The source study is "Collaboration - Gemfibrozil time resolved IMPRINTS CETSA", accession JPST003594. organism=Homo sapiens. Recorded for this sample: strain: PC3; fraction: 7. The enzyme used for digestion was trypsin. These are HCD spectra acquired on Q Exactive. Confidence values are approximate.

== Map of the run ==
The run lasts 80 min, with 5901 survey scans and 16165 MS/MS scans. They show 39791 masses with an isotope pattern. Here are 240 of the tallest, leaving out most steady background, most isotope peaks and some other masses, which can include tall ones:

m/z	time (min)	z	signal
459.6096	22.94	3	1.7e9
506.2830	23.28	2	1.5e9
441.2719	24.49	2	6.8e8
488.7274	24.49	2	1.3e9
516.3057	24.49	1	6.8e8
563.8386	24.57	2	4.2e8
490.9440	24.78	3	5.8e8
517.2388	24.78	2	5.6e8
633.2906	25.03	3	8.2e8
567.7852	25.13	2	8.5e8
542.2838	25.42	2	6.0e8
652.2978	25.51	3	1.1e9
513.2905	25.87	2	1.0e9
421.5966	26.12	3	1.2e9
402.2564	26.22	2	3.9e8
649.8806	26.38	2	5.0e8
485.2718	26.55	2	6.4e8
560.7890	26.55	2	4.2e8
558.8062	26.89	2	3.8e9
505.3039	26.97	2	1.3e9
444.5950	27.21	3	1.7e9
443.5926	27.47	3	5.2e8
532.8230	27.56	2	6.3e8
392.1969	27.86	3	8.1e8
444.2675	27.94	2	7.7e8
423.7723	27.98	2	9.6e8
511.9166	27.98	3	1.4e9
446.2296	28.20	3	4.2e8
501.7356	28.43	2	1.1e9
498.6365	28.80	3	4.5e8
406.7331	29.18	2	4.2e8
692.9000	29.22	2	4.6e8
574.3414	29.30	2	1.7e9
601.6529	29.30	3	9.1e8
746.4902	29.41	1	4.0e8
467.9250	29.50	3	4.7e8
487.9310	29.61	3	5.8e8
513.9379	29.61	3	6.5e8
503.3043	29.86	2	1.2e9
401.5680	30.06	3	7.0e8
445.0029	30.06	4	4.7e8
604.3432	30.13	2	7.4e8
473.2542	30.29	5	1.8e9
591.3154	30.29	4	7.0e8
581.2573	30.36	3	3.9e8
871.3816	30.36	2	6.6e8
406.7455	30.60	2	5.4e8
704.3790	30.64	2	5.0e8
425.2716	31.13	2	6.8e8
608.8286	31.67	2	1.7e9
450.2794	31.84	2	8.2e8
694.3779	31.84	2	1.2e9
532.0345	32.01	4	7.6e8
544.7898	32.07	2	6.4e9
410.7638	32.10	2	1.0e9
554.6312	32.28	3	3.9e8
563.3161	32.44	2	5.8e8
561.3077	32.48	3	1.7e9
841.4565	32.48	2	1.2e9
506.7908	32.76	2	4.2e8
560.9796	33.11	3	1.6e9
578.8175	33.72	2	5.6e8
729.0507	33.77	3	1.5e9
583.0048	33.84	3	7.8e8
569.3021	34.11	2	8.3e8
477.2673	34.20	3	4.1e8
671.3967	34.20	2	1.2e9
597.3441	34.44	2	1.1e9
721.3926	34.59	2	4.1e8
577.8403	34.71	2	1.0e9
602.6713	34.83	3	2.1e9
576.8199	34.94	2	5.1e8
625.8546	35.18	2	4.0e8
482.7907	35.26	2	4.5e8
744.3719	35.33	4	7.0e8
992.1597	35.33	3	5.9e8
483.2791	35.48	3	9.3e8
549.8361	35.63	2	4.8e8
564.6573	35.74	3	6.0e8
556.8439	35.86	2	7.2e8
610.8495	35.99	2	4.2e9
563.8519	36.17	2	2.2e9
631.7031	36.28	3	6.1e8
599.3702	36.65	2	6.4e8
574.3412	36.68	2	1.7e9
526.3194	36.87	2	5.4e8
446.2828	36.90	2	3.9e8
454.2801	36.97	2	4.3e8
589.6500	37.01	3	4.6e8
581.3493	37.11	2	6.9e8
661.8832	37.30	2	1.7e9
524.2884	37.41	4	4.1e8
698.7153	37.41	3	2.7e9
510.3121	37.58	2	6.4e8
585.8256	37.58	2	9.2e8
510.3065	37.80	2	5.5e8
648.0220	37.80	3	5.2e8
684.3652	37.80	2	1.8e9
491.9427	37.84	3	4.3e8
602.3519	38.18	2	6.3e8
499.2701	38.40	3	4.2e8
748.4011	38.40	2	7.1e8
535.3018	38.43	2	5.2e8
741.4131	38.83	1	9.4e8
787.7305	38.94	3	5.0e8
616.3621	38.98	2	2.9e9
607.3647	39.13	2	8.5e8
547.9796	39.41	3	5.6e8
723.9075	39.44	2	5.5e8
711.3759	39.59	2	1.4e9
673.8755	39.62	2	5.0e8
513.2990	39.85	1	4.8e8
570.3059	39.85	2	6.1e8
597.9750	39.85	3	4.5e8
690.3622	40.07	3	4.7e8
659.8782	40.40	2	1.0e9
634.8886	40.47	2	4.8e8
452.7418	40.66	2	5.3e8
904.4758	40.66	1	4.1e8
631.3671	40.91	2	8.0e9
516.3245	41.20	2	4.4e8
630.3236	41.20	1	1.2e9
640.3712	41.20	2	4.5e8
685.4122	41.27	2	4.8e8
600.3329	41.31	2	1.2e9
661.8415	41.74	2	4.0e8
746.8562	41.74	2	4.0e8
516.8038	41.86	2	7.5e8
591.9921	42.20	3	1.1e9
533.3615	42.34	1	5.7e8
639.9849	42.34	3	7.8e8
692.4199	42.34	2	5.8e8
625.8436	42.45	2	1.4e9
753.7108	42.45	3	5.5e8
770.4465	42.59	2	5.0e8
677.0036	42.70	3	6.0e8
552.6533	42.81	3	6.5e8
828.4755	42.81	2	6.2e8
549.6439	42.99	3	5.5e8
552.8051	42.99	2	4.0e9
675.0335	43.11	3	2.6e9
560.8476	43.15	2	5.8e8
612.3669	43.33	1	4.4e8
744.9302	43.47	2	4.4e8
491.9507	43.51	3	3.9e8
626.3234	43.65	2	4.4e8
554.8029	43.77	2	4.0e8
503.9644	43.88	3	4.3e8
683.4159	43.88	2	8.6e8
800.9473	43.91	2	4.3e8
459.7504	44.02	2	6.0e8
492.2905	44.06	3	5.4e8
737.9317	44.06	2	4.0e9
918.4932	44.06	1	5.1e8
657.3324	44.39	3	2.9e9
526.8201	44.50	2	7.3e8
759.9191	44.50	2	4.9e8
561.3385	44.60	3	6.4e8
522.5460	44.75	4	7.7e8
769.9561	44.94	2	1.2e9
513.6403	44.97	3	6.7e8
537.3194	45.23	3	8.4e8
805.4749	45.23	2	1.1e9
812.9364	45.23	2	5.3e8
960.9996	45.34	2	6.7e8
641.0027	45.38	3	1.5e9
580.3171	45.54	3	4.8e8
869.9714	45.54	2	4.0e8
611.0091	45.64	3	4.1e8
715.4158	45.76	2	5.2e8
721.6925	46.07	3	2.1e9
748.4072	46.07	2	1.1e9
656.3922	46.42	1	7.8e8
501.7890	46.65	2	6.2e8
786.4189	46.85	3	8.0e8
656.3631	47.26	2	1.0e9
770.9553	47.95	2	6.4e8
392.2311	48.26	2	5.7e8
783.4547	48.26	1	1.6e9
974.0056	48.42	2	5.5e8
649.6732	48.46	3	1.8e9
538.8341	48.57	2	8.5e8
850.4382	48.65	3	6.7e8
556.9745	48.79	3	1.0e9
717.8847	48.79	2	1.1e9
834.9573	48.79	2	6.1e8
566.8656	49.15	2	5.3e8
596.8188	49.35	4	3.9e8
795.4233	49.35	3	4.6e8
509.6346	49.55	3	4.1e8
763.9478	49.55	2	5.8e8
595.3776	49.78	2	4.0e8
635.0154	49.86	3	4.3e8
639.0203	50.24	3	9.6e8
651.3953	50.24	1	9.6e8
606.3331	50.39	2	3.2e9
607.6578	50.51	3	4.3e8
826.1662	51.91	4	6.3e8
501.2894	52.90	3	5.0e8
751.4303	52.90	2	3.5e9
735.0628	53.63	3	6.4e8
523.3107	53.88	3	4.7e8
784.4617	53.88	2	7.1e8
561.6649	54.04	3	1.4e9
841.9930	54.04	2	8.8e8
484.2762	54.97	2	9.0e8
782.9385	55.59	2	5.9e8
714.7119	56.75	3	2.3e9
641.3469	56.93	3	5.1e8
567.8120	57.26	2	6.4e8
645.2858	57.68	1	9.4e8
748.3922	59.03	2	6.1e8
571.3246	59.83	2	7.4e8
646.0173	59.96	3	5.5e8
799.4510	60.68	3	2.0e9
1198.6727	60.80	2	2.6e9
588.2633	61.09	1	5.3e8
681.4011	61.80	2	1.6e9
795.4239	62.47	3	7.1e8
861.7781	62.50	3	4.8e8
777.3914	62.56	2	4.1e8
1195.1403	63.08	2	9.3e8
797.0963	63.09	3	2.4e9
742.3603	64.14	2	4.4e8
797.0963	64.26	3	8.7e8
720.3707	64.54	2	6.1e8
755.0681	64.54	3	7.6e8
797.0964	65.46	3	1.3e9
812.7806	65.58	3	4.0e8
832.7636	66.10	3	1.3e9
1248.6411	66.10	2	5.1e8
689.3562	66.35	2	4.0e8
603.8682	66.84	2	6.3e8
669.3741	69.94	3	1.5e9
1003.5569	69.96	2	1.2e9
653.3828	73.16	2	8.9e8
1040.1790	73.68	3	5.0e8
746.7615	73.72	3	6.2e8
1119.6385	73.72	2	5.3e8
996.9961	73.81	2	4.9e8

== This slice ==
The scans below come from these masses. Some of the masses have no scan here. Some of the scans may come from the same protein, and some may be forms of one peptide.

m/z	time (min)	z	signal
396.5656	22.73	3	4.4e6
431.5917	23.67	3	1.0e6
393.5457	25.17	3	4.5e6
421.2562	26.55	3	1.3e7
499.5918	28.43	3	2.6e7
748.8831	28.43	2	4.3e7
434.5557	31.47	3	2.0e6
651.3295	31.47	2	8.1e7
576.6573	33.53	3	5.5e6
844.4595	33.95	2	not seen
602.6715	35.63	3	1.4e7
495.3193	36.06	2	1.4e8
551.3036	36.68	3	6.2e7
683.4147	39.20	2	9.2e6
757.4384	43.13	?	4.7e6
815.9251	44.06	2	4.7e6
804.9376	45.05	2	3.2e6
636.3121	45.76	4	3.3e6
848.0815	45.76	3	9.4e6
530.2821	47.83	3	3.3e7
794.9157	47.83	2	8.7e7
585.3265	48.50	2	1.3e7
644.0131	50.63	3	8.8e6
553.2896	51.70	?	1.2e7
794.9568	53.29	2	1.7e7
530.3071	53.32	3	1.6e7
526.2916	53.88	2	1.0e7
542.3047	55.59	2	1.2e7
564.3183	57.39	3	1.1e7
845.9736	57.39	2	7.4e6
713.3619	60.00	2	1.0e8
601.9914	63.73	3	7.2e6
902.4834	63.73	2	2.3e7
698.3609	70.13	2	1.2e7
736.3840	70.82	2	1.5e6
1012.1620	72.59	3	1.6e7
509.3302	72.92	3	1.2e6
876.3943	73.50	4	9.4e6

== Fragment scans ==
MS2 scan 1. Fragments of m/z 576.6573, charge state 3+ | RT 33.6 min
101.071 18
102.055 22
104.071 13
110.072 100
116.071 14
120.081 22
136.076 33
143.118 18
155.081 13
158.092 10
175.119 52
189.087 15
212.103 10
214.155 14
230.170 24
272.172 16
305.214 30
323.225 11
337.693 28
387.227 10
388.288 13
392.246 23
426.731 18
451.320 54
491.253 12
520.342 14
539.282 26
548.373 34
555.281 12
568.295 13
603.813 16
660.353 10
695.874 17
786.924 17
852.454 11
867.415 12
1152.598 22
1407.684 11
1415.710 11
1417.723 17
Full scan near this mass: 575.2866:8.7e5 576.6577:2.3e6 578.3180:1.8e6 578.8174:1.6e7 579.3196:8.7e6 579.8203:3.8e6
Top candidate: [TMTpro]-FREDEQAPK[TMTpro] [99%]
Protein: Protein CASC3 (CASC3, O15234)
Ions assigned: Q immonium at 101.07, E immonium at 102.06, F immonium at 120.08, tag ion at 305.21, b4²⁺ at 426.73, y1 at 451.32, b5²⁺ at 491.25, y2 at 548.37, b6²⁺ at 555.28, b4 at 852.45

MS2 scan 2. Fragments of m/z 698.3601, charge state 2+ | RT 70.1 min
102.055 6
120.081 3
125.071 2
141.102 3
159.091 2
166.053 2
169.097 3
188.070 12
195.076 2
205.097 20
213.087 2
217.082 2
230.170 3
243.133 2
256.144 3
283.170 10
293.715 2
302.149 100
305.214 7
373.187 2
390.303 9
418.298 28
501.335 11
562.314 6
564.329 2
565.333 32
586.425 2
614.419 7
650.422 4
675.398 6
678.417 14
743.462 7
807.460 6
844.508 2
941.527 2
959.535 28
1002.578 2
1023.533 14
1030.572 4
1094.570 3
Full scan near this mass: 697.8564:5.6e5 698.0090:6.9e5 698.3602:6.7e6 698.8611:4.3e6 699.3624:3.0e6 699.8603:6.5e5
Top candidate: [TMTpro]-LM[Oxidation]IETDAPW [99%]
Protein: Deoxyribonuclease TATDN1 (TATDN1, Q6P1N9)
Ions assigned: E immonium at 102.06, int AP-CO at 141.10, W immonium at 159.09, int AP at 169.10, y1 at 205.10, int TD at 217.08, int IE at 243.13, y2 at 302.15, tag ion at 305.21, y3 at 373.19, a1 at 390.30, b1 at 418.30, b2-CH4SO at 501.34, b2 at 565.33, b3-CH4SO at 614.42, a3 at 650.42, b3 at 678.42, b4-CH4SO at 743.46, b4 at 807.46, b5-CH4SO at 844.51, b6-CH4SO at 959.54, b6 at 1023.53, b7-CH4SO at 1030.57, b7 at 1094.57

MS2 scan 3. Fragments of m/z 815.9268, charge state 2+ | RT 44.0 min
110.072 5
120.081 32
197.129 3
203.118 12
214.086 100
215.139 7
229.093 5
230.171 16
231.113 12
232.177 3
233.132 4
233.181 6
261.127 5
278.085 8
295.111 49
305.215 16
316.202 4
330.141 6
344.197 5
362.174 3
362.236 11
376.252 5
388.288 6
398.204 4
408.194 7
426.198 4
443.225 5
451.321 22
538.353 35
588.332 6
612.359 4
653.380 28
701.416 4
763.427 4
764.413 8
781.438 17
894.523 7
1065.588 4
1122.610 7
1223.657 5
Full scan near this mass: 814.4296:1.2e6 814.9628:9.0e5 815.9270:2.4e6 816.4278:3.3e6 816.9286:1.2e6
Top candidate: FM[Oxidation]ITGGNLQDSK[TMTpro] [99%]
Protein: Deoxyribonuclease TATDN1 (TATDN1, Q6P1N9)
Ions assigned: F immonium at 120.08, int IT-H2O at 197.13, int IT at 215.14, int GGN at 229.09, b2-CH4SO at 231.11, int M[Oxidation]I-CO at 233.13, int M[Oxidation]I at 261.13, b2 at 295.11, tag ion at 305.22, int TGGN at 330.14, b3-CH4SO at 344.20, int M[Oxidation]IT at 362.17, b3 at 408.19, y1 at 451.32, y2 at 538.35, y3 at 653.38, y4-H2O at 763.43, y4-NH3 at 764.41, y4 at 781.44, y5 at 894.52, y7 at 1065.59, y8 at 1122.61, y9 at 1223.66

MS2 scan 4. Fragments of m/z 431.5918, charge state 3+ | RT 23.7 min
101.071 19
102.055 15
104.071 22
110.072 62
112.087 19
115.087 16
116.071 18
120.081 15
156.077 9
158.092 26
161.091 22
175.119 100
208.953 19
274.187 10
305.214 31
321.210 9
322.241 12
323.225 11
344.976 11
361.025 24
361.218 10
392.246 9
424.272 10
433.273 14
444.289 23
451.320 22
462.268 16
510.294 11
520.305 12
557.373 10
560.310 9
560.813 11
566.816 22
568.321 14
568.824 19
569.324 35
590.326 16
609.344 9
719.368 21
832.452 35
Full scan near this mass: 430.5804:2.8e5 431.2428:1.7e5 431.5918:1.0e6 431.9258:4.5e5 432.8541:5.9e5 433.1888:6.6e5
Top candidate: [TMTpro]-RLEQTSVR [99%]
Protein: Protein CASC3 (CASC3, O15234)
Ions assigned: Q immonium at 101.07, E immonium at 102.06, R-NH3 immonium at 112.09, y1-NH3 at 158.09, y1 at 175.12, y2 at 274.19, tag ion at 305.21, y3 at 361.22, y4 at 462.27, b6²⁺ at 510.29, b2-NH3 at 557.37, y5 at 590.33, y6 at 719.37, y7 at 832.45

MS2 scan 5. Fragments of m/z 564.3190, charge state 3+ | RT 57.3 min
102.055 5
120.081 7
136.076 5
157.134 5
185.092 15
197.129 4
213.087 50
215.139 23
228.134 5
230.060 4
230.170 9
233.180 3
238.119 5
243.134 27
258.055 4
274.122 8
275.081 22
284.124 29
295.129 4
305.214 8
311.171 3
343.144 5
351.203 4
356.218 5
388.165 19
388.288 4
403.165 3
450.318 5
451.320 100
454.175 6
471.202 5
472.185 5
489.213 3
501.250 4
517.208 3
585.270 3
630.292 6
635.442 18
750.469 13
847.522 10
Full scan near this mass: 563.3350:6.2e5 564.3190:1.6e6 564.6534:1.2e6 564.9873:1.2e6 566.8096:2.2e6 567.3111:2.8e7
Top candidate: LEIC[Carbamidomethyl]NLTPDALK[TMTpro] [99%]
Protein: Calpain-1 catalytic subunit (CAPN1, P07384)
Ions assigned: E immonium at 102.06, int PD-CO at 185.09, int PD at 213.09, a2 at 215.14, int NL at 228.13, b2 at 243.13, int IC[Carbamidomethyl] at 274.12, int C[Carbamidomethyl]N at 275.08, int PDA at 284.12, tag ion at 305.21, b3 at 356.22, int IC[Carbamidomethyl]N at 388.17, int EIC[Carbamidomethyl] at 403.17, y1 at 451.32, int C[Carbamidomethyl]NLT at 489.21, int IC[Carbamidomethyl]NL at 501.25, int EIC[Carbamidomethyl]N at 517.21, b5 at 630.29, y3 at 635.44, y4 at 750.47, y5 at 847.52

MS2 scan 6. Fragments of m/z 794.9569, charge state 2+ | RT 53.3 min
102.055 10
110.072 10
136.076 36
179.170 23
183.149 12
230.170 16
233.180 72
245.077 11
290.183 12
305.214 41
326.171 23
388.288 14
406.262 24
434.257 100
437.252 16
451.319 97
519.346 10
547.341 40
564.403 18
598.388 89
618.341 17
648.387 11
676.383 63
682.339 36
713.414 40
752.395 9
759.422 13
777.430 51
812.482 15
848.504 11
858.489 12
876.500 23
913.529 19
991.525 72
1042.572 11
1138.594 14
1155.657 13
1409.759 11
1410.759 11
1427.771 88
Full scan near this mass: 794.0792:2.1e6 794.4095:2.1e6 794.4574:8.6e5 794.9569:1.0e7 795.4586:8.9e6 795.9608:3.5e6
Top candidate: [TMTpro]-ELETVDFK[TMTpro] [99%]
Protein: Serpin B5 (SERPINB5, P36952)
Ions assigned: E immonium at 102.06, tag ion at 305.21, a1 at 406.26, b1 at 434.26, y1 at 451.32, a2 at 519.35, b2 at 547.34, y2 at 598.39, a3 at 648.39, b3 at 676.38, y3 at 713.41, b4-H2O at 759.42, b4 at 777.43, y4 at 812.48, a5 at 848.50, b5-H2O at 858.49, b5 at 876.50, y5 at 913.53, b6 at 991.53, y6 at 1042.57, b7 at 1138.59, y7 at 1155.66

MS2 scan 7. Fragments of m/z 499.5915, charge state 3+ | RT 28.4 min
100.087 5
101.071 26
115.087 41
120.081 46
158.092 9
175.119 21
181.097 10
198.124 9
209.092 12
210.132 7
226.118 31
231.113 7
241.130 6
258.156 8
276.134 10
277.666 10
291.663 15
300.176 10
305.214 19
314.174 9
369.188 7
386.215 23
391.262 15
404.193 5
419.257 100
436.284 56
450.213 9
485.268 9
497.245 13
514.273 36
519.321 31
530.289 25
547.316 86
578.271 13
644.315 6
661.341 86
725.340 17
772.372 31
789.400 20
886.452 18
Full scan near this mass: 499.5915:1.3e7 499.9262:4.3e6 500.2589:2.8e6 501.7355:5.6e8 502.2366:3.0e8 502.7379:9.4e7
Top candidate: [TMTpro]-NQPQFQQM[Oxidation]R [99%]
Protein: UV excision repair protein RAD23 homolog B (RAD23B, P54727)
Ions assigned: Q immonium at 101.07, F immonium at 120.08, y1-NH3 at 158.09, y1 at 175.12, int QP-CO at 198.12, int QP at 226.12, y2-CH4SO at 258.16, int QF at 276.13, tag ion at 305.21, y3-CH4SO at 386.22, a1 at 391.26, int QFQ at 404.19, b1 at 419.26, y3 at 450.21, y4-CH4SO at 514.27, a2 at 519.32, b2-NH3 at 530.29, b2 at 547.32, y4 at 578.27, y5-CH4SO at 661.34, y5 at 725.34, y6-CH4SO at 789.40, y7-CH4SO at 886.45

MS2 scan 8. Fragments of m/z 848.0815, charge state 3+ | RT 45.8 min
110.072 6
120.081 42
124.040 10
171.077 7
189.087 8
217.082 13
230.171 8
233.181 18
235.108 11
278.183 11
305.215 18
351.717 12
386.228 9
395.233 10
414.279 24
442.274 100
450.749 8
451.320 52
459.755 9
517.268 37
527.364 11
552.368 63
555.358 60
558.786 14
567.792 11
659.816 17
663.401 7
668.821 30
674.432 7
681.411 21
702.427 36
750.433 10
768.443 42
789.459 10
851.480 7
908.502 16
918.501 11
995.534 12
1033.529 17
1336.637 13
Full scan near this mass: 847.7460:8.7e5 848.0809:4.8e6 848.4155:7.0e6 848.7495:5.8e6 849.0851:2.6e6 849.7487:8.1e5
Top candidate: [TMTpro]-HIFSEDTSDFSGM[Oxidation]SETK[TMTpro] [99%]
Protein: Serpin B5 (SERPINB5, P36952)
Ions assigned: H immonium at 110.07, F immonium at 120.08, int TS-H2O at 171.08, int TS at 189.09, int SE at 217.08, int FS at 235.11, b2²⁺ at 278.18, tag ion at 305.22, b3²⁺ at 351.72, b4-H2O²⁺ at 386.23, b4²⁺ at 395.23, a1 at 414.28, b1 at 442.27, b5-H2O²⁺ at 450.75, y1 at 451.32, b5²⁺ at 459.76, b6²⁺ at 517.27, a2 at 527.36, y2 at 552.37, b2 at 555.36, b7-H2O²⁺ at 558.79, b7²⁺ at 567.79, b9-H2O²⁺ at 659.82, y3-H2O at 663.40, b9²⁺ at 668.82, a3 at 674.43, y3 at 681.41, b3 at 702.43, y4-H2O at 750.43, y4 at 768.44, b4 at 789.46, y5-CH4SO at 851.48, y6-CH4SO at 908.50, b5 at 918.50, y7-CH4SO at 995.53, b6 at 1033.53, b9 at 1336.64

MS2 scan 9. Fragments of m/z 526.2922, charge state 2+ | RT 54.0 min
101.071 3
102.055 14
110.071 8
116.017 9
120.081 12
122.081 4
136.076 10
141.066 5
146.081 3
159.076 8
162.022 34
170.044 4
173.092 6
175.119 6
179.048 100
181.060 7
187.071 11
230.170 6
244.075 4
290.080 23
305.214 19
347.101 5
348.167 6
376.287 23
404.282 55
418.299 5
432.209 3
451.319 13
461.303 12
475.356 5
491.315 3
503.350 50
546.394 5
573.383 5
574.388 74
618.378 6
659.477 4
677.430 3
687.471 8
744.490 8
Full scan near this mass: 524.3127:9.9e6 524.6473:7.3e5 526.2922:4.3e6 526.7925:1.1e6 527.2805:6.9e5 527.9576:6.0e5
Top candidate: [TMTpro]-VVAIGEC[Carbamidomethyl] [99%]
Protein: Deoxyribonuclease TATDN1 (TATDN1, Q6P1N9)
Ions assigned: E immonium at 102.06, int GE-CO at 159.08, y1 at 179.05, int GE at 187.07, y2-H2O at 290.08, tag ion at 305.21, y3-H2O at 347.10, a1 at 376.29, b1 at 404.28, a2 at 475.36, b2 at 503.35, a3 at 546.39, b3 at 574.39, a4 at 659.48, b4 at 687.47, b5 at 744.49

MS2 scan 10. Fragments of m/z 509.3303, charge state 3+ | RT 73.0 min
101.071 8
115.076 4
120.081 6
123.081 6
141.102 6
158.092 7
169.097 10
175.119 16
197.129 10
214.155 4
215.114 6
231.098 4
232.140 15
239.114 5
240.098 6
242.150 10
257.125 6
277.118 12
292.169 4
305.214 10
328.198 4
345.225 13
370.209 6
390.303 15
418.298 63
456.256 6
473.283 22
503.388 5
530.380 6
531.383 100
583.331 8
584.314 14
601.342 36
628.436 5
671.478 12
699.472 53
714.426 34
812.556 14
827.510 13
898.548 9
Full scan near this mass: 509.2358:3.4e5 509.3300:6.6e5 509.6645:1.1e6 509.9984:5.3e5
Top candidate: [TMTpro]-LLPALLQQIGR [99%]
Protein: UV excision repair protein RAD23 homolog B (RAD23B, P54727)
Ions assigned: Q immonium at 101.07, int PA-CO at 141.10, y1-NH3 at 158.09, int PA at 169.10, y1 at 175.12, int LQ-CO at 214.16, y2-NH3 at 215.11, y2 at 232.14, int LQ at 242.15, int QQ at 257.13, tag ion at 305.21, y3-NH3 at 328.20, y3 at 345.23, int LQQ at 370.21, a1 at 390.30, b1 at 418.30, y4-NH3 at 456.26, y4 at 473.28, a2 at 503.39, b2 at 531.38, y5-NH3 at 584.31, y5 at 601.34, b3 at 628.44, a4 at 671.48, b4 at 699.47, y6 at 714.43, b5 at 812.56, y7 at 827.51, y8 at 898.55

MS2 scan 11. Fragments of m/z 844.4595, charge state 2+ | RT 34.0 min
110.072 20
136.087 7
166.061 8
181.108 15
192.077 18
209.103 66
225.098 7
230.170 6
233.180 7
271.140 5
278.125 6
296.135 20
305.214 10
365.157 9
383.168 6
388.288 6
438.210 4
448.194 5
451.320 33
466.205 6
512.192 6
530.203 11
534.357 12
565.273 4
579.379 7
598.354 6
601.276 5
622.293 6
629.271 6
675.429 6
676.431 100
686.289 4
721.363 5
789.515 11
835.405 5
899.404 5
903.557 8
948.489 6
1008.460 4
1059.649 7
Top candidate: AHSSM[Oxidation]VGVNLPQK[TMTpro] [99%]
Protein: Phosphoglycerate kinase 1 (PGK1, P00558)
Ions assigned: H immonium at 110.07, a2 at 181.11, b2 at 209.10, int HS at 225.10, int GVN at 271.14, b3-H2O at 278.13, b3 at 296.14, tag ion at 305.21, b4-H2O at 365.16, b4 at 383.17, y1 at 451.32, b5-CH4SO at 466.21, b5-H2O at 512.19, b5 at 530.20, b6-CH4SO at 565.27, y2 at 579.38, a6 at 601.28, b7-CH4SO at 622.29, b6 at 629.27, y3 at 676.43, b7 at 686.29, b8-CH4SO at 721.36, y4 at 789.52, b9-CH4SO at 835.41, b9 at 899.40, y5 at 903.56, b10-CH4SO at 948.49, y7 at 1059.65

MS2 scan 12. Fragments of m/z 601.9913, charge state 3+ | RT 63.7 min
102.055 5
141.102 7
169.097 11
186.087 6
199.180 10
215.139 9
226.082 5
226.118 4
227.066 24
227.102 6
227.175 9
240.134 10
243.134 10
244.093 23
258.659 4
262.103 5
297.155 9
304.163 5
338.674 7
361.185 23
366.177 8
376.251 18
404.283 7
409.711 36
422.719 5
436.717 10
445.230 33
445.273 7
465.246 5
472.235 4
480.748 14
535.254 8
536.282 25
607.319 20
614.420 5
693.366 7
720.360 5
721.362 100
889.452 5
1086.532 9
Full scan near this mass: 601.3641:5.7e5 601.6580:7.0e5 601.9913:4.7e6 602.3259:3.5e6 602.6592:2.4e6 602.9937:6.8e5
Top candidate: [TMTpro]-AC[Carbamidomethyl]ANPAAGSVILLEN [90%]
Protein: Phosphoglycerate kinase 1 (PGK1, P00558)
Ions assigned: E immonium at 102.06, int PAA at 240.13, y2-H2O at 244.09, y2 at 262.10, int PAAG at 297.16, b1 at 376.25, b2 at 536.28, b3 at 607.32, a4 at 693.37, b4 at 721.36, b6 at 889.45, b9-H2O at 1086.53

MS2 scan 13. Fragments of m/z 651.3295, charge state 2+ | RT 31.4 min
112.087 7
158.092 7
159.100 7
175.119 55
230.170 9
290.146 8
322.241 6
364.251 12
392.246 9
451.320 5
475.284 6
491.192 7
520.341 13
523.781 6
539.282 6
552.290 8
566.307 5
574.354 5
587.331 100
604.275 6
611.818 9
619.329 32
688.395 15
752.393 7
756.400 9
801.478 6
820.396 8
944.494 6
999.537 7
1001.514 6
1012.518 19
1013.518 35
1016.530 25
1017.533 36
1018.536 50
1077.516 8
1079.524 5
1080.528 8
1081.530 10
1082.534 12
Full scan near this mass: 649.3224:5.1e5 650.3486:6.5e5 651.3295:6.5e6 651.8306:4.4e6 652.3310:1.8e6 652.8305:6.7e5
Top candidate: [TMTpro]-SM[Oxidation]VNLM[Oxidation]DR [99%]
Protein: Calpain-1 catalytic subunit (CAPN1, P07384)
Ions assigned: R-NH3 immonium at 112.09, y1-NH3 at 158.09, y1 at 175.12, y2 at 290.15, a1 at 364.25, b1 at 392.25, b2-CH4SO at 475.28, b2 at 539.28, b3-CH4SO at 574.35, p-CH4SO²⁺ at 619.33, b4-CH4SO at 688.40, b4 at 752.39, b5-CH4SO at 801.48, b6 at 1012.52

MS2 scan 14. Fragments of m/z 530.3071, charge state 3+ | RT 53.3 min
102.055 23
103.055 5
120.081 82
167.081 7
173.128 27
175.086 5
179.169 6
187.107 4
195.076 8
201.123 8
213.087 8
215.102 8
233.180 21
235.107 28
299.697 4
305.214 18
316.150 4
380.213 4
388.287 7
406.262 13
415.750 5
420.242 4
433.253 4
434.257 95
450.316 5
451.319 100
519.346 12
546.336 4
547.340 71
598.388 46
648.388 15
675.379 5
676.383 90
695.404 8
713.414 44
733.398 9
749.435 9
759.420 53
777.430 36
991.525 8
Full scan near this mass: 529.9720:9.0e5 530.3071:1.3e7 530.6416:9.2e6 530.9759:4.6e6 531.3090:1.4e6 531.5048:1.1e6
Same neutral mass as scan 6, in a different charge state and at about the same time. Shared peaks include scan 6's b1, b2, b3, b4, b6, y1, y2 and y3.
Top candidate: [TMTpro]-ELETVDFK[TMTpro] [99%]
Protein: Serpin B5 (SERPINB5, P36952)
Ions assigned: E immonium at 102.06, F immonium at 120.08, int TV-CO at 173.13, int VD-CO at 187.11, int TV at 201.12, int VD at 215.10, y2²⁺ at 299.70, tag ion at 305.21, int TVD at 316.15, a1 at 406.26, b1 at 434.26, y1 at 451.32, a2 at 519.35, b2 at 547.34, y2 at 598.39, a3 at 648.39, b3 at 676.38, y3-H2O at 695.40, y3 at 713.41, a4 at 749.44, b4-H2O at 759.42, b4 at 777.43, b6 at 991.53

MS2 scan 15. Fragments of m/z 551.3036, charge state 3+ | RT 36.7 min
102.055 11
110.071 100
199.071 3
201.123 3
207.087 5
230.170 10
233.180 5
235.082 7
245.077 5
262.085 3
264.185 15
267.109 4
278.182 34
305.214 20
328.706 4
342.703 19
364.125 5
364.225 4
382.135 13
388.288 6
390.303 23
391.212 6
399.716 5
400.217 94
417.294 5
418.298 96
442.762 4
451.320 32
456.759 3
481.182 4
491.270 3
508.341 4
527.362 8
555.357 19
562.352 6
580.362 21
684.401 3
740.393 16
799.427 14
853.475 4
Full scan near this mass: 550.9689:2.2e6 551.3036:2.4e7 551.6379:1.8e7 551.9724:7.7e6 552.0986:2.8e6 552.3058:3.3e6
Top candidate: [TMTpro]-LHEDLC[Carbamidomethyl]EK[TMTpro] [99%]
Protein: Leucine-rich repeat-containing protein 47 (LRRC47, Q8N1G4)
Ions assigned: E immonium at 102.06, H immonium at 110.07, int ED at 245.08, int HE at 267.11, b2²⁺ at 278.18, tag ion at 305.21, b3²⁺ at 342.70, int HED-H2O at 364.13, int HED at 382.14, a1 at 390.30, b4-H2O²⁺ at 391.21, b4²⁺ at 400.22, b1 at 418.30, y1 at 451.32, b5²⁺ at 456.76, a2 at 527.36, b2 at 555.36, y2-H2O at 562.35, y2 at 580.36, b3 at 684.40, y3 at 740.39, b4 at 799.43, y4 at 853.48

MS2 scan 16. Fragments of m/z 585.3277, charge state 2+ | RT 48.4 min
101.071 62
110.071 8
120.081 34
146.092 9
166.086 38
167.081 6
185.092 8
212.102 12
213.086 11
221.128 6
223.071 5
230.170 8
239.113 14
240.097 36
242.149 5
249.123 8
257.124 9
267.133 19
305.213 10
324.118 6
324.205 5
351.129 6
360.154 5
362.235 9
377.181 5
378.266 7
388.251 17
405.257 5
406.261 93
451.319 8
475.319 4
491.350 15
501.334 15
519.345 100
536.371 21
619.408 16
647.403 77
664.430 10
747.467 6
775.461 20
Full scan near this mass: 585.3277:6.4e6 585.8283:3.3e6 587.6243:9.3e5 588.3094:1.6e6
Top candidate: [TMTpro]-TLQQQTF [99%]
Protein: UV excision repair protein RAD23 homolog B (RAD23B, P54727) (or a close relative)
Ions assigned: Q immonium at 101.07, F immonium at 120.08, y1 at 166.09, int LQ at 242.15, y2-H2O at 249.12, int QQ at 257.12, y2 at 267.13, tag ion at 305.21, y3-H2O at 377.18, a1 at 378.27, b1 at 406.26, a2 at 491.35, b2-H2O at 501.33, b2 at 519.35, a3 at 619.41, b3 at 647.40, a4 at 747.47, b4 at 775.46

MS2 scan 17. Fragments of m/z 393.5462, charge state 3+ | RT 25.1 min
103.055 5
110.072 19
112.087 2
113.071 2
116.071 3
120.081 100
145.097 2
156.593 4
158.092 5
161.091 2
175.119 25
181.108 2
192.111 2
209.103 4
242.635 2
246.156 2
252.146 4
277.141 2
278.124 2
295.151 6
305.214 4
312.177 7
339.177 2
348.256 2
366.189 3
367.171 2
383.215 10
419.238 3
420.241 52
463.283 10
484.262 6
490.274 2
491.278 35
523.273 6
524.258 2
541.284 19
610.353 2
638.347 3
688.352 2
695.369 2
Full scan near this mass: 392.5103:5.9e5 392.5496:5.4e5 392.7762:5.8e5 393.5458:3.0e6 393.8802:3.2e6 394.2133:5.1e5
Top candidate: [TMTpro]-DAFGTAHR [99%]
Protein: Phosphoglycerate kinase 1 (PGK1, P00558) (or a close relative)
Ions assigned: H immonium at 110.07, R-NH3 immonium at 112.09, F immonium at 120.08, y2²⁺ at 156.59, y1-NH3 at 158.09, y1 at 175.12, int AH-CO at 181.11, y3²⁺ at 192.11, int AH at 209.10, y4²⁺ at 242.64, y2-NH3 at 295.15, tag ion at 305.21, y2 at 312.18, y3-NH3 at 366.19, int GTAH at 367.17, y3 at 383.22, b1 at 420.24, a2 at 463.28, y4 at 484.26, b2 at 491.28, y5-H2O at 523.27, y5-NH3 at 524.26, y5 at 541.28, a3 at 610.35, b3 at 638.35, y6 at 688.35, b4 at 695.37

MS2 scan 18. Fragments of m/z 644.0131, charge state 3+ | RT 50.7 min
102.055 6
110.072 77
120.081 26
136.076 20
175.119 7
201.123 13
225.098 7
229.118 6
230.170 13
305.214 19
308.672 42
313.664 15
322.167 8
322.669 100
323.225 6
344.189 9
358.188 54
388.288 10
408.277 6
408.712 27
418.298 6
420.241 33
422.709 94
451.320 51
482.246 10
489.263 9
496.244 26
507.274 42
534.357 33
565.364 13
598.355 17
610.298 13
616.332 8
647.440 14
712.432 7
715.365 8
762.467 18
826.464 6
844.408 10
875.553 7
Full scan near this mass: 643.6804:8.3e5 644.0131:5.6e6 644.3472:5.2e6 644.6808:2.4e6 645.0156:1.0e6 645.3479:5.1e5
Top candidate: [TMTpro]-N[Deamidated]SHAEFLDIM[Oxidation]K[TMTpro] [99%]
Protein: Deoxyribonuclease TATDN1 (TATDN1, Q6P1N9)
Ions assigned: E immonium at 102.06, H immonium at 110.07, F immonium at 120.08, int LD-CO at 201.12, int SH at 225.10, int LD at 229.12, tag ion at 305.21, b3-H2O²⁺ at 313.66, b3²⁺ at 322.67, b4²⁺ at 358.19, b1 at 420.24, b5²⁺ at 422.71, y1 at 451.32, b2-H2O at 489.26, b6²⁺ at 496.24, b2 at 507.27, y2-CH4SO at 534.36, y2 at 598.36, b8²⁺ at 610.30, a3 at 616.33, y3-CH4SO at 647.44, b4 at 715.37, y4-CH4SO at 762.47, y4 at 826.46, b5 at 844.41, y5-CH4SO at 875.55

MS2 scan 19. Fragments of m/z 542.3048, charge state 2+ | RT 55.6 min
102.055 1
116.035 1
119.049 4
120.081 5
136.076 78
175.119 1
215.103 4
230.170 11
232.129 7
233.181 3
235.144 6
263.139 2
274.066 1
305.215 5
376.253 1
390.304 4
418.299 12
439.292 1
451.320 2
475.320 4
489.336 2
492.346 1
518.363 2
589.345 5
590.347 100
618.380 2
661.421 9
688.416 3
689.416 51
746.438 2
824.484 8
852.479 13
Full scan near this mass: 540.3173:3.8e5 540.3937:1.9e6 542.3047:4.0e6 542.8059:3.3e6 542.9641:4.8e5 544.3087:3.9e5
Top candidate: [TMTpro]-LGDVYVN [95%]
Protein: Phosphoglycerate kinase 1 (PGK1, P00558) (or a close relative)
Ions assigned: y1-NH3 at 116.04, Y immonium at 136.08, y2-NH3 at 215.10, y2 at 232.13, int VY-CO at 235.14, int VY at 263.14, tag ion at 305.22, a1 at 390.30, b1 at 418.30, b2 at 475.32, b3 at 590.35, a4 at 661.42, b4 at 689.42, a5 at 824.48, b5 at 852.48

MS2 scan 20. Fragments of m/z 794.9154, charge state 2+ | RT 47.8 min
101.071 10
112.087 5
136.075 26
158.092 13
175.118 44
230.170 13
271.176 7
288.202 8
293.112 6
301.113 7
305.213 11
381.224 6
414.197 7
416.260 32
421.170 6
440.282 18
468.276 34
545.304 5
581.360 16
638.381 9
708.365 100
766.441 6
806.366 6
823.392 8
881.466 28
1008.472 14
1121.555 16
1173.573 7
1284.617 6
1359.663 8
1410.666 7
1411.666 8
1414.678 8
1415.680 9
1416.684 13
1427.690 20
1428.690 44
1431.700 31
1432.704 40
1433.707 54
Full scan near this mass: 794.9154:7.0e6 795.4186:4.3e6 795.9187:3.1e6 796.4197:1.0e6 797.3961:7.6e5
Top candidate: [TMTpro]-YLGQDYEQLR [99%]
Protein: Calpain-1 catalytic subunit (CAPN1, P07384)
Ions assigned: Q immonium at 101.07, R-NH3 immonium at 112.09, Y immonium at 136.08, y1-NH3 at 158.09, y1 at 175.12, y2-NH3 at 271.18, y2 at 288.20, int YE at 293.11, int GQD at 301.11, tag ion at 305.21, int LGQD at 414.20, y3 at 416.26, int YEQ at 421.17, a1 at 440.28, b1 at 468.28, y4 at 545.30, b2 at 581.36, b3 at 638.38, y5 at 708.37, b4 at 766.44, y6-NH3 at 806.37, y6 at 823.39, b5 at 881.47, y8 at 1008.47, y9 at 1121.56, b7 at 1173.57

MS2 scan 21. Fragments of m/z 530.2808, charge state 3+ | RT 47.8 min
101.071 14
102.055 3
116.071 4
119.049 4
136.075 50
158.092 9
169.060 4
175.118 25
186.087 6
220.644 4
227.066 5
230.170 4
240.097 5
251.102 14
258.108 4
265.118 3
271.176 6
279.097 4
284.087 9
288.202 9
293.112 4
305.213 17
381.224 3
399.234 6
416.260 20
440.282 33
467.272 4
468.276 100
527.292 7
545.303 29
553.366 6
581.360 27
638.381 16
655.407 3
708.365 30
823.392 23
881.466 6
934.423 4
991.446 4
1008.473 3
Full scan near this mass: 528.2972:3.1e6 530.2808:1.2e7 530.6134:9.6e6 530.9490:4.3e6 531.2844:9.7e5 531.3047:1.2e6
The same neutral mass as scan 20, at another charge and at about the same time. The peaks in common include scan 20's b5, y1, y2, y3, y4, y5, y6 and y8.
Top candidate: [TMTpro]-YLGQDYEQLR [99%]
Protein: Calpain-1 catalytic subunit (CAPN1, P07384)
Ions assigned: Q immonium at 101.07, E immonium at 102.06, Y immonium at 136.08, y1-NH3 at 158.09, y1 at 175.12, int GQ at 186.09, int EQ-H2O at 240.10, int DY-CO at 251.10, int EQ at 258.11, int YE-CO at 265.12, y2-NH3 at 271.18, int DY at 279.10, y2 at 288.20, int YE at 293.11, tag ion at 305.21, y3-NH3 at 399.23, y3 at 416.26, a1 at 440.28, b1 at 468.28, y4-H2O at 527.29, y4 at 545.30, a2 at 553.37, b2 at 581.36, b3 at 638.38, y5 at 708.37, y6 at 823.39, b5 at 881.47, y7-NH3 at 934.42, y8-NH3 at 991.45, y8 at 1008.47

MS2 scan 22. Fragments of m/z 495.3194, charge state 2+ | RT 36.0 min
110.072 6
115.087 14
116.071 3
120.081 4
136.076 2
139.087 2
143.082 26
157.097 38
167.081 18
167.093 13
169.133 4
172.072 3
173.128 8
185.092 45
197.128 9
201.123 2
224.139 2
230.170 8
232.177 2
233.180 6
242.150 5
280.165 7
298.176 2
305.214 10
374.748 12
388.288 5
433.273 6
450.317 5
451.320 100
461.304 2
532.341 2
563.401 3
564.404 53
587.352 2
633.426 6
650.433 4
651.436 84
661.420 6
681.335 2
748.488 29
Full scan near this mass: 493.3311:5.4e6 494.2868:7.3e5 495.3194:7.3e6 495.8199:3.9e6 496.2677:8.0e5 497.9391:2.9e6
Top candidate: AAVPSIK[TMTpro] [95%]
Protein: Phosphoglycerate kinase 1 (PGK1, P00558)
Ions assigned: a2 at 115.09, b2 at 143.08, int PS-CO at 157.10, int PS-H2O at 167.08, int VP-CO at 169.13, int SI-CO at 173.13, int PS at 185.09, int VP at 197.13, int SI at 201.12, b3-H2O at 224.14, b3 at 242.15, int PSI-H2O at 280.17, int PSI at 298.18, tag ion at 305.21, y4²⁺ at 374.75, y1 at 451.32, y2 at 564.40, y3-H2O at 633.43, y3 at 651.44, y4 at 748.49

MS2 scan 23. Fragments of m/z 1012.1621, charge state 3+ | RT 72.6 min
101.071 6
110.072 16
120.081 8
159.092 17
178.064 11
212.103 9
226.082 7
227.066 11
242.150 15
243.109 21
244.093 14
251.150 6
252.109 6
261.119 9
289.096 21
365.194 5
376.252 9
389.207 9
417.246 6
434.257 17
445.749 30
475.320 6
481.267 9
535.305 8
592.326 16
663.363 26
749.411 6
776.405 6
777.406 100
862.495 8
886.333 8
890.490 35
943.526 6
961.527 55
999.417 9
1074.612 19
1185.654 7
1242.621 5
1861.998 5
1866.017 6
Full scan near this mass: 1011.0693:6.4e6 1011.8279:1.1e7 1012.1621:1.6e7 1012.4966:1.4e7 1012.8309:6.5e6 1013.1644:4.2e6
Top candidate: not identified

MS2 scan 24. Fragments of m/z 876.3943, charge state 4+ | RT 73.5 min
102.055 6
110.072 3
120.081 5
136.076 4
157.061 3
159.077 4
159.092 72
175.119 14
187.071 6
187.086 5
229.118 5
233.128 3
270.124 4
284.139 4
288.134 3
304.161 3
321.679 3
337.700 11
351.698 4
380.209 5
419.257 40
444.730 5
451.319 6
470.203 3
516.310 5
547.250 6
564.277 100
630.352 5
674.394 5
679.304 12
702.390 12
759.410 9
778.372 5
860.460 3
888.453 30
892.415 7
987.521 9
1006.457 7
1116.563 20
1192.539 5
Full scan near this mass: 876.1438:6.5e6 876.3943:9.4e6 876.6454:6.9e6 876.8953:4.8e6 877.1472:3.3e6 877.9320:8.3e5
Top candidate: [TMTpro]-NPWGEVEWTGAWSDSSSEWNNVDPYER as its M+1 isotope [99%]
Protein: Calpain-1 catalytic subunit (CAPN1, P07384)
Ions assigned: E immonium at 102.06, Y immonium at 136.08, int TG at 159.08, W immonium at 159.09, y1 at 175.12, int GE at 187.07, int EV at 229.12, int WT-H2O at 270.12, int PW at 284.14, int WT at 288.13, y2 at 304.16, b1 at 419.26, int PWGE at 470.20, b2 at 516.31, y4-NH3 at 547.25, y4 at 564.28, a3 at 674.39, y5 at 679.30, b3 at 702.39, b4 at 759.41, y6 at 778.37, a5 at 860.46, b5 at 888.45, y7 at 892.42, b6 at 987.52, y8 at 1006.46, b7 at 1116.56, y9 at 1192.54

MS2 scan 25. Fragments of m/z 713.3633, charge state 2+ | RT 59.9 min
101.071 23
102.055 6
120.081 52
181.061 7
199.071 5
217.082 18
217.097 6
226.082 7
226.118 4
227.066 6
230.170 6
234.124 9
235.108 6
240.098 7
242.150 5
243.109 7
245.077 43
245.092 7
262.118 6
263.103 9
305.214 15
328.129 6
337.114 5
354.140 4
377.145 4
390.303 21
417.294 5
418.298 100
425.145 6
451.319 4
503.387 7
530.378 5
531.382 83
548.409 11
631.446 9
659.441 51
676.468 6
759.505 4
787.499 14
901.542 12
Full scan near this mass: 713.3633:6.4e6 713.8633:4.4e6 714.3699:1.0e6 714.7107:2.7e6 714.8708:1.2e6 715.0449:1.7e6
Top candidate: [TMTpro]-LLQQNFDED [95%]
Protein: UV excision repair protein RAD23 homolog B (RAD23B, P54727)
Ions assigned: Q immonium at 101.07, E immonium at 102.06, F immonium at 120.08, int NF-CO at 234.12, int FD-CO at 235.11, int LQ at 242.15, int QN at 243.11, y2-H2O at 245.08, int NF at 262.12, int FD at 263.10, tag ion at 305.21, int NFD at 377.15, a1 at 390.30, b1 at 418.30, a2 at 503.39, b2 at 531.38, a3 at 631.45, b3 at 659.44, a4 at 759.51, b4 at 787.50, b5 at 901.54

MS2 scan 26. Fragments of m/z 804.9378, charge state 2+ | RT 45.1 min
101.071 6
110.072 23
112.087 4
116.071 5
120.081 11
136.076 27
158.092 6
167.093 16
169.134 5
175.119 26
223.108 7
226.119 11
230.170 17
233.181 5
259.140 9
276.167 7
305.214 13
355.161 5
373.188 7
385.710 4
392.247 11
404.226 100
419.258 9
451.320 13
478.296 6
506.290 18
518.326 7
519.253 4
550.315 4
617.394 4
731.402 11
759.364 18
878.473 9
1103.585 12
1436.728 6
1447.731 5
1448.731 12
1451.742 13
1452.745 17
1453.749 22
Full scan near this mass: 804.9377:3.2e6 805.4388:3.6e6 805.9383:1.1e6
Top candidate: [TMTpro]-SNPQFIVDGATR [99%]
Protein: Calpain-1 catalytic subunit (CAPN1, P07384)
Ions assigned: Q immonium at 101.07, R-NH3 immonium at 112.09, F immonium at 120.08, y1-NH3 at 158.09, y1 at 175.12, int PQ at 226.12, y2-NH3 at 259.14, y2 at 276.17, tag ion at 305.21, int PQF at 373.19, b1 at 392.25, y4 at 404.23, a2 at 478.30, b2 at 506.29, y5 at 519.25, b4 at 731.40, b5 at 878.47, y10 at 1103.59

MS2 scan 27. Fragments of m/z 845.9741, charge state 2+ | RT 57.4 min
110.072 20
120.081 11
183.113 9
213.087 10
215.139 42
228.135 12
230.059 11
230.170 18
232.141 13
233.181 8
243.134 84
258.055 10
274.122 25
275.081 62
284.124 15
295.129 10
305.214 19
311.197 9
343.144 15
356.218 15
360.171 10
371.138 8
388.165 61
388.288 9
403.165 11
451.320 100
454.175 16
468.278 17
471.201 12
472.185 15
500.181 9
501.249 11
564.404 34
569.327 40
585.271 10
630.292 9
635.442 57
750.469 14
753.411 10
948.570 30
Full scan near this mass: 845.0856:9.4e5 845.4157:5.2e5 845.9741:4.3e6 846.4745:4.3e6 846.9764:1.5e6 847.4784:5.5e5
Same neutral mass as scan 5, in a different charge state and at about the same time. Recurring here: that scan's b2, b3, b5, y1, y3 and y4.
Top candidate: LEIC[Carbamidomethyl]NLTPDALK[TMTpro] [99%]
Protein: Calpain-1 catalytic subunit (CAPN1, P07384)
Ions assigned: int PD at 213.09, a2 at 215.14, int NL at 228.14, b2 at 243.13, int IC[Carbamidomethyl] at 274.12, int C[Carbamidomethyl]N at 275.08, int PDA at 284.12, tag ion at 305.21, b3 at 356.22, int IC[Carbamidomethyl]N at 388.17, int EIC[Carbamidomethyl] at 403.17, y1 at 451.32, int IC[Carbamidomethyl]NL at 501.25, y2 at 564.40, b5 at 630.29, y3 at 635.44, y4 at 750.47, y6 at 948.57

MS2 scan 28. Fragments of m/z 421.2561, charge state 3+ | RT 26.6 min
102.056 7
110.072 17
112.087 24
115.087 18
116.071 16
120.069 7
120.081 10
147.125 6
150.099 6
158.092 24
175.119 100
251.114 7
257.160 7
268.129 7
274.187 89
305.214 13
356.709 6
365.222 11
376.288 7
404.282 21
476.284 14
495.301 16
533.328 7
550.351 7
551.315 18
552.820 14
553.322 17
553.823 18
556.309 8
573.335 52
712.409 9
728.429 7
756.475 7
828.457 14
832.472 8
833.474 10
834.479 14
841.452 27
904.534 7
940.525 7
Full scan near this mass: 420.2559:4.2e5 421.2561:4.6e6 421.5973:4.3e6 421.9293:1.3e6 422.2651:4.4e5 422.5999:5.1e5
Top candidate: [TMTpro]-VERPSTLR [99%]
Protein: Uncharacterized protein C1orf198 (C1orf198, Q9H425)
Ions assigned: E immonium at 102.06, R-NH3 immonium at 112.09, y1-NH3 at 158.09, y1 at 175.12, tag ion at 305.21, y6-NH3²⁺ at 356.71, y6²⁺ at 365.22, a1 at 376.29, b1 at 404.28, y4 at 476.28, b2 at 533.33, y5-NH3 at 556.31, y5 at 573.34, y6-NH3 at 712.41, y7-NH3 at 841.45

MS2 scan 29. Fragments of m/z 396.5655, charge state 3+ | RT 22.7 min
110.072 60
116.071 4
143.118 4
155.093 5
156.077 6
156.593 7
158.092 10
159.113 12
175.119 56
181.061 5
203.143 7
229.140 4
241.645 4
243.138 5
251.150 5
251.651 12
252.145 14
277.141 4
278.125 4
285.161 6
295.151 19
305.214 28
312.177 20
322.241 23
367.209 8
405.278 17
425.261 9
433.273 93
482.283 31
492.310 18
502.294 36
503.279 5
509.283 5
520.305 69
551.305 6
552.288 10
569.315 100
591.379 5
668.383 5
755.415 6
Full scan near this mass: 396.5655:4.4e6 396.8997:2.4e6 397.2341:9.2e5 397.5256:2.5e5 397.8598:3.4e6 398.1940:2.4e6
Top candidate: [TMTpro]-QSVSGLHR [99%]
Protein: Leucine-rich repeat-containing protein 47 (LRRC47, Q8N1G4)
Ions assigned: H immonium at 110.07, y2²⁺ at 156.59, y1-NH3 at 158.09, y1 at 175.12, y4²⁺ at 241.65, int LH at 251.15, y5²⁺ at 285.16, y2-NH3 at 295.15, tag ion at 305.21, y2 at 312.18, a1 at 405.28, y3 at 425.26, b1 at 433.27, y4 at 482.28, a2 at 492.31, b2-H2O at 502.29, b2-NH3 at 503.28, b2 at 520.31, y5-H2O at 551.31, y5-NH3 at 552.29, y5 at 569.32, a3 at 591.38, y6 at 668.38, y7 at 755.42

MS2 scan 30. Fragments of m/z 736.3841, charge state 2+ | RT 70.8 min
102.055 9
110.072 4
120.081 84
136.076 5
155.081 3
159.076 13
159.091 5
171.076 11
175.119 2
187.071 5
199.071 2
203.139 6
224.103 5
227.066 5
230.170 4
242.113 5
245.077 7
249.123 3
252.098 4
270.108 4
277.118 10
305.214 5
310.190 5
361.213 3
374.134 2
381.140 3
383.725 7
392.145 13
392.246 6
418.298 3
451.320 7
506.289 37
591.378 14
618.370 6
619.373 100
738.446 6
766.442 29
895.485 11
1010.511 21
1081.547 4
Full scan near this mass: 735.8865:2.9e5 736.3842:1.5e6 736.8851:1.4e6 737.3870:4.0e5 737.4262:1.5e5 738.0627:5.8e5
Top candidate: [TMTpro]-SNLFEDATSAL [99%]
Protein: UV excision repair protein RAD23 homolog B (RAD23B, P54727)
Ions assigned: E immonium at 102.06, F immonium at 120.08, int SA at 159.08, int DA at 187.07, y2 at 203.14, int ED-H2O at 227.07, int ED at 245.08, int FE-CO at 249.12, int FE at 277.12, tag ion at 305.21, int FED-H2O at 374.13, int FED at 392.15, b1 at 392.25, b2 at 506.29, a3 at 591.38, b3 at 619.37, a4 at 738.45, b4 at 766.44, b5 at 895.49, b6 at 1010.51, b7 at 1081.55

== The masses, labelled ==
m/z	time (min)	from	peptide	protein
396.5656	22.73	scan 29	[TMTpro]-QSVSGLHR	LRRC47
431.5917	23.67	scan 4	[TMTpro]-RLEQTSVR	CASC3
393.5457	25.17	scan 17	[TMTpro]-DAFGTAHR	PGK1 (or a close relative)
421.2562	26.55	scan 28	[TMTpro]-VERPSTLR	C1orf198
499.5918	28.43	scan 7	[TMTpro]-NQPQFQQM[Oxidation]R	RAD23B
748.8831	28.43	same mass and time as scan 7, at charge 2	[TMTpro]-NQPQFQQM[Oxidation]R	RAD23B
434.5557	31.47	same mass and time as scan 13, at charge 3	[TMTpro]-SM[Oxidation]VNLM[Oxidation]DR	CAPN1
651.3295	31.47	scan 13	[TMTpro]-SM[Oxidation]VNLM[Oxidation]DR	CAPN1
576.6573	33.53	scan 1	[TMTpro]-FREDEQAPK[TMTpro]	CASC3
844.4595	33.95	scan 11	AHSSM[Oxidation]VGVNLPQK[TMTpro]	PGK1
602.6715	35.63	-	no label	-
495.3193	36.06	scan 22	AAVPSIK[TMTpro]	PGK1
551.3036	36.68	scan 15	[TMTpro]-LHEDLC[Carbamidomethyl]EK[TMTpro]	LRRC47
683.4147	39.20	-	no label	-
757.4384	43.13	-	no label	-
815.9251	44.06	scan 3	FM[Oxidation]ITGGNLQDSK[TMTpro]	TATDN1
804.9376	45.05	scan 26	[TMTpro]-SNPQFIVDGATR	CAPN1
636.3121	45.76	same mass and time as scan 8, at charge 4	[TMTpro]-HIFSEDTSDFSGM[Oxidation]SETK[TMTpro]	SERPINB5
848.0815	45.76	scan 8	[TMTpro]-HIFSEDTSDFSGM[Oxidation]SETK[TMTpro]	SERPINB5
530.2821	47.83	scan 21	[TMTpro]-YLGQDYEQLR	CAPN1
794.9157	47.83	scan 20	[TMTpro]-YLGQDYEQLR	CAPN1
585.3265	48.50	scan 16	[TMTpro]-TLQQQTF	RAD23B (or a close relative)
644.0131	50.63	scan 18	[TMTpro]-N[Deamidated]SHAEFLDIM[Oxidation]K[TMTpro]	TATDN1
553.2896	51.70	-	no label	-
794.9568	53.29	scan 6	[TMTpro]-ELETVDFK[TMTpro]	SERPINB5
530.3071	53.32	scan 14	[TMTpro]-ELETVDFK[TMTpro]	SERPINB5
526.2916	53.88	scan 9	[TMTpro]-VVAIGEC[Carbamidomethyl]	TATDN1
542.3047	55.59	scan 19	[TMTpro]-LGDVYVN	PGK1 (or a close relative)
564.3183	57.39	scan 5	LEIC[Carbamidomethyl]NLTPDALK[TMTpro]	CAPN1
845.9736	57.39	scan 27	LEIC[Carbamidomethyl]NLTPDALK[TMTpro]	CAPN1
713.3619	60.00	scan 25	[TMTpro]-LLQQNFDED	RAD23B
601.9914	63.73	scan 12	[TMTpro]-AC[Carbamidomethyl]ANPAAGSVILLEN	PGK1
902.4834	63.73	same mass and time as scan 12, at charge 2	[TMTpro]-AC[Carbamidomethyl]ANPAAGSVILLEN	PGK1
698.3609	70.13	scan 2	[TMTpro]-LM[Oxidation]IETDAPW	TATDN1
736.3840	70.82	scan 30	[TMTpro]-SNLFEDATSAL	RAD23B
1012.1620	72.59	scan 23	no label	-
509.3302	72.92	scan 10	[TMTpro]-LLPALLQQIGR	RAD23B
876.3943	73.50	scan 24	[TMTpro]-NPWGEVEWTGAWSDSSSEWNNVDPYER as its M+1 isotope	CAPN1

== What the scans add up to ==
- Scans 1 and 4: 2 peptides of Protein CASC3 (CASC3, O15234). These scans cover residues 223-231 and 353-360 of its 703 residues.
- Scans 2, 3, 9 and 18: 4 peptides of Deoxyribonuclease TATDN1 (TATDN1, Q6P1N9). These scans cover residues 47-58, 107-113, 152-162 and 217-225 of its 297 residues.
- Scans 5, 13, 20, 21, 24, 26 and 27: 5 peptides of Calpain-1 catalytic subunit (CAPN1, P07384). These scans cover residues 37-46, 93-104, 296-322, 348-359 and 592-599 of its 714 residues.
- Scans 6, 8 and 14: 2 peptides of Serpin B5 (SERPINB5, P36952). These scans cover residues 115-122 and 295-311 of its 375 residues.
- Scans 7, 10, 16, 25 and 30: 5 peptides of UV excision repair protein RAD23 homolog B (RAD23B, P54727). These scans cover residues 7-13, 174-184, 281-289, 298-308 and 401-409 of its 409 residues. 1 of the peptides could also come from a close relative.
- Scans 11, 12, 17, 19 and 22: 5 peptides of Phosphoglycerate kinase 1 (PGK1, P00558). These scans cover residues 42-48, 107-121 and 157-184 of its 417 residues. 2 of the peptides could also come from a close relative.
- Scans 15 and 29: 2 peptides of Leucine-rich repeat-containing protein 47 (LRRC47, Q8N1G4). These scans cover residues 362-369 and 430-437 of its 583 residues.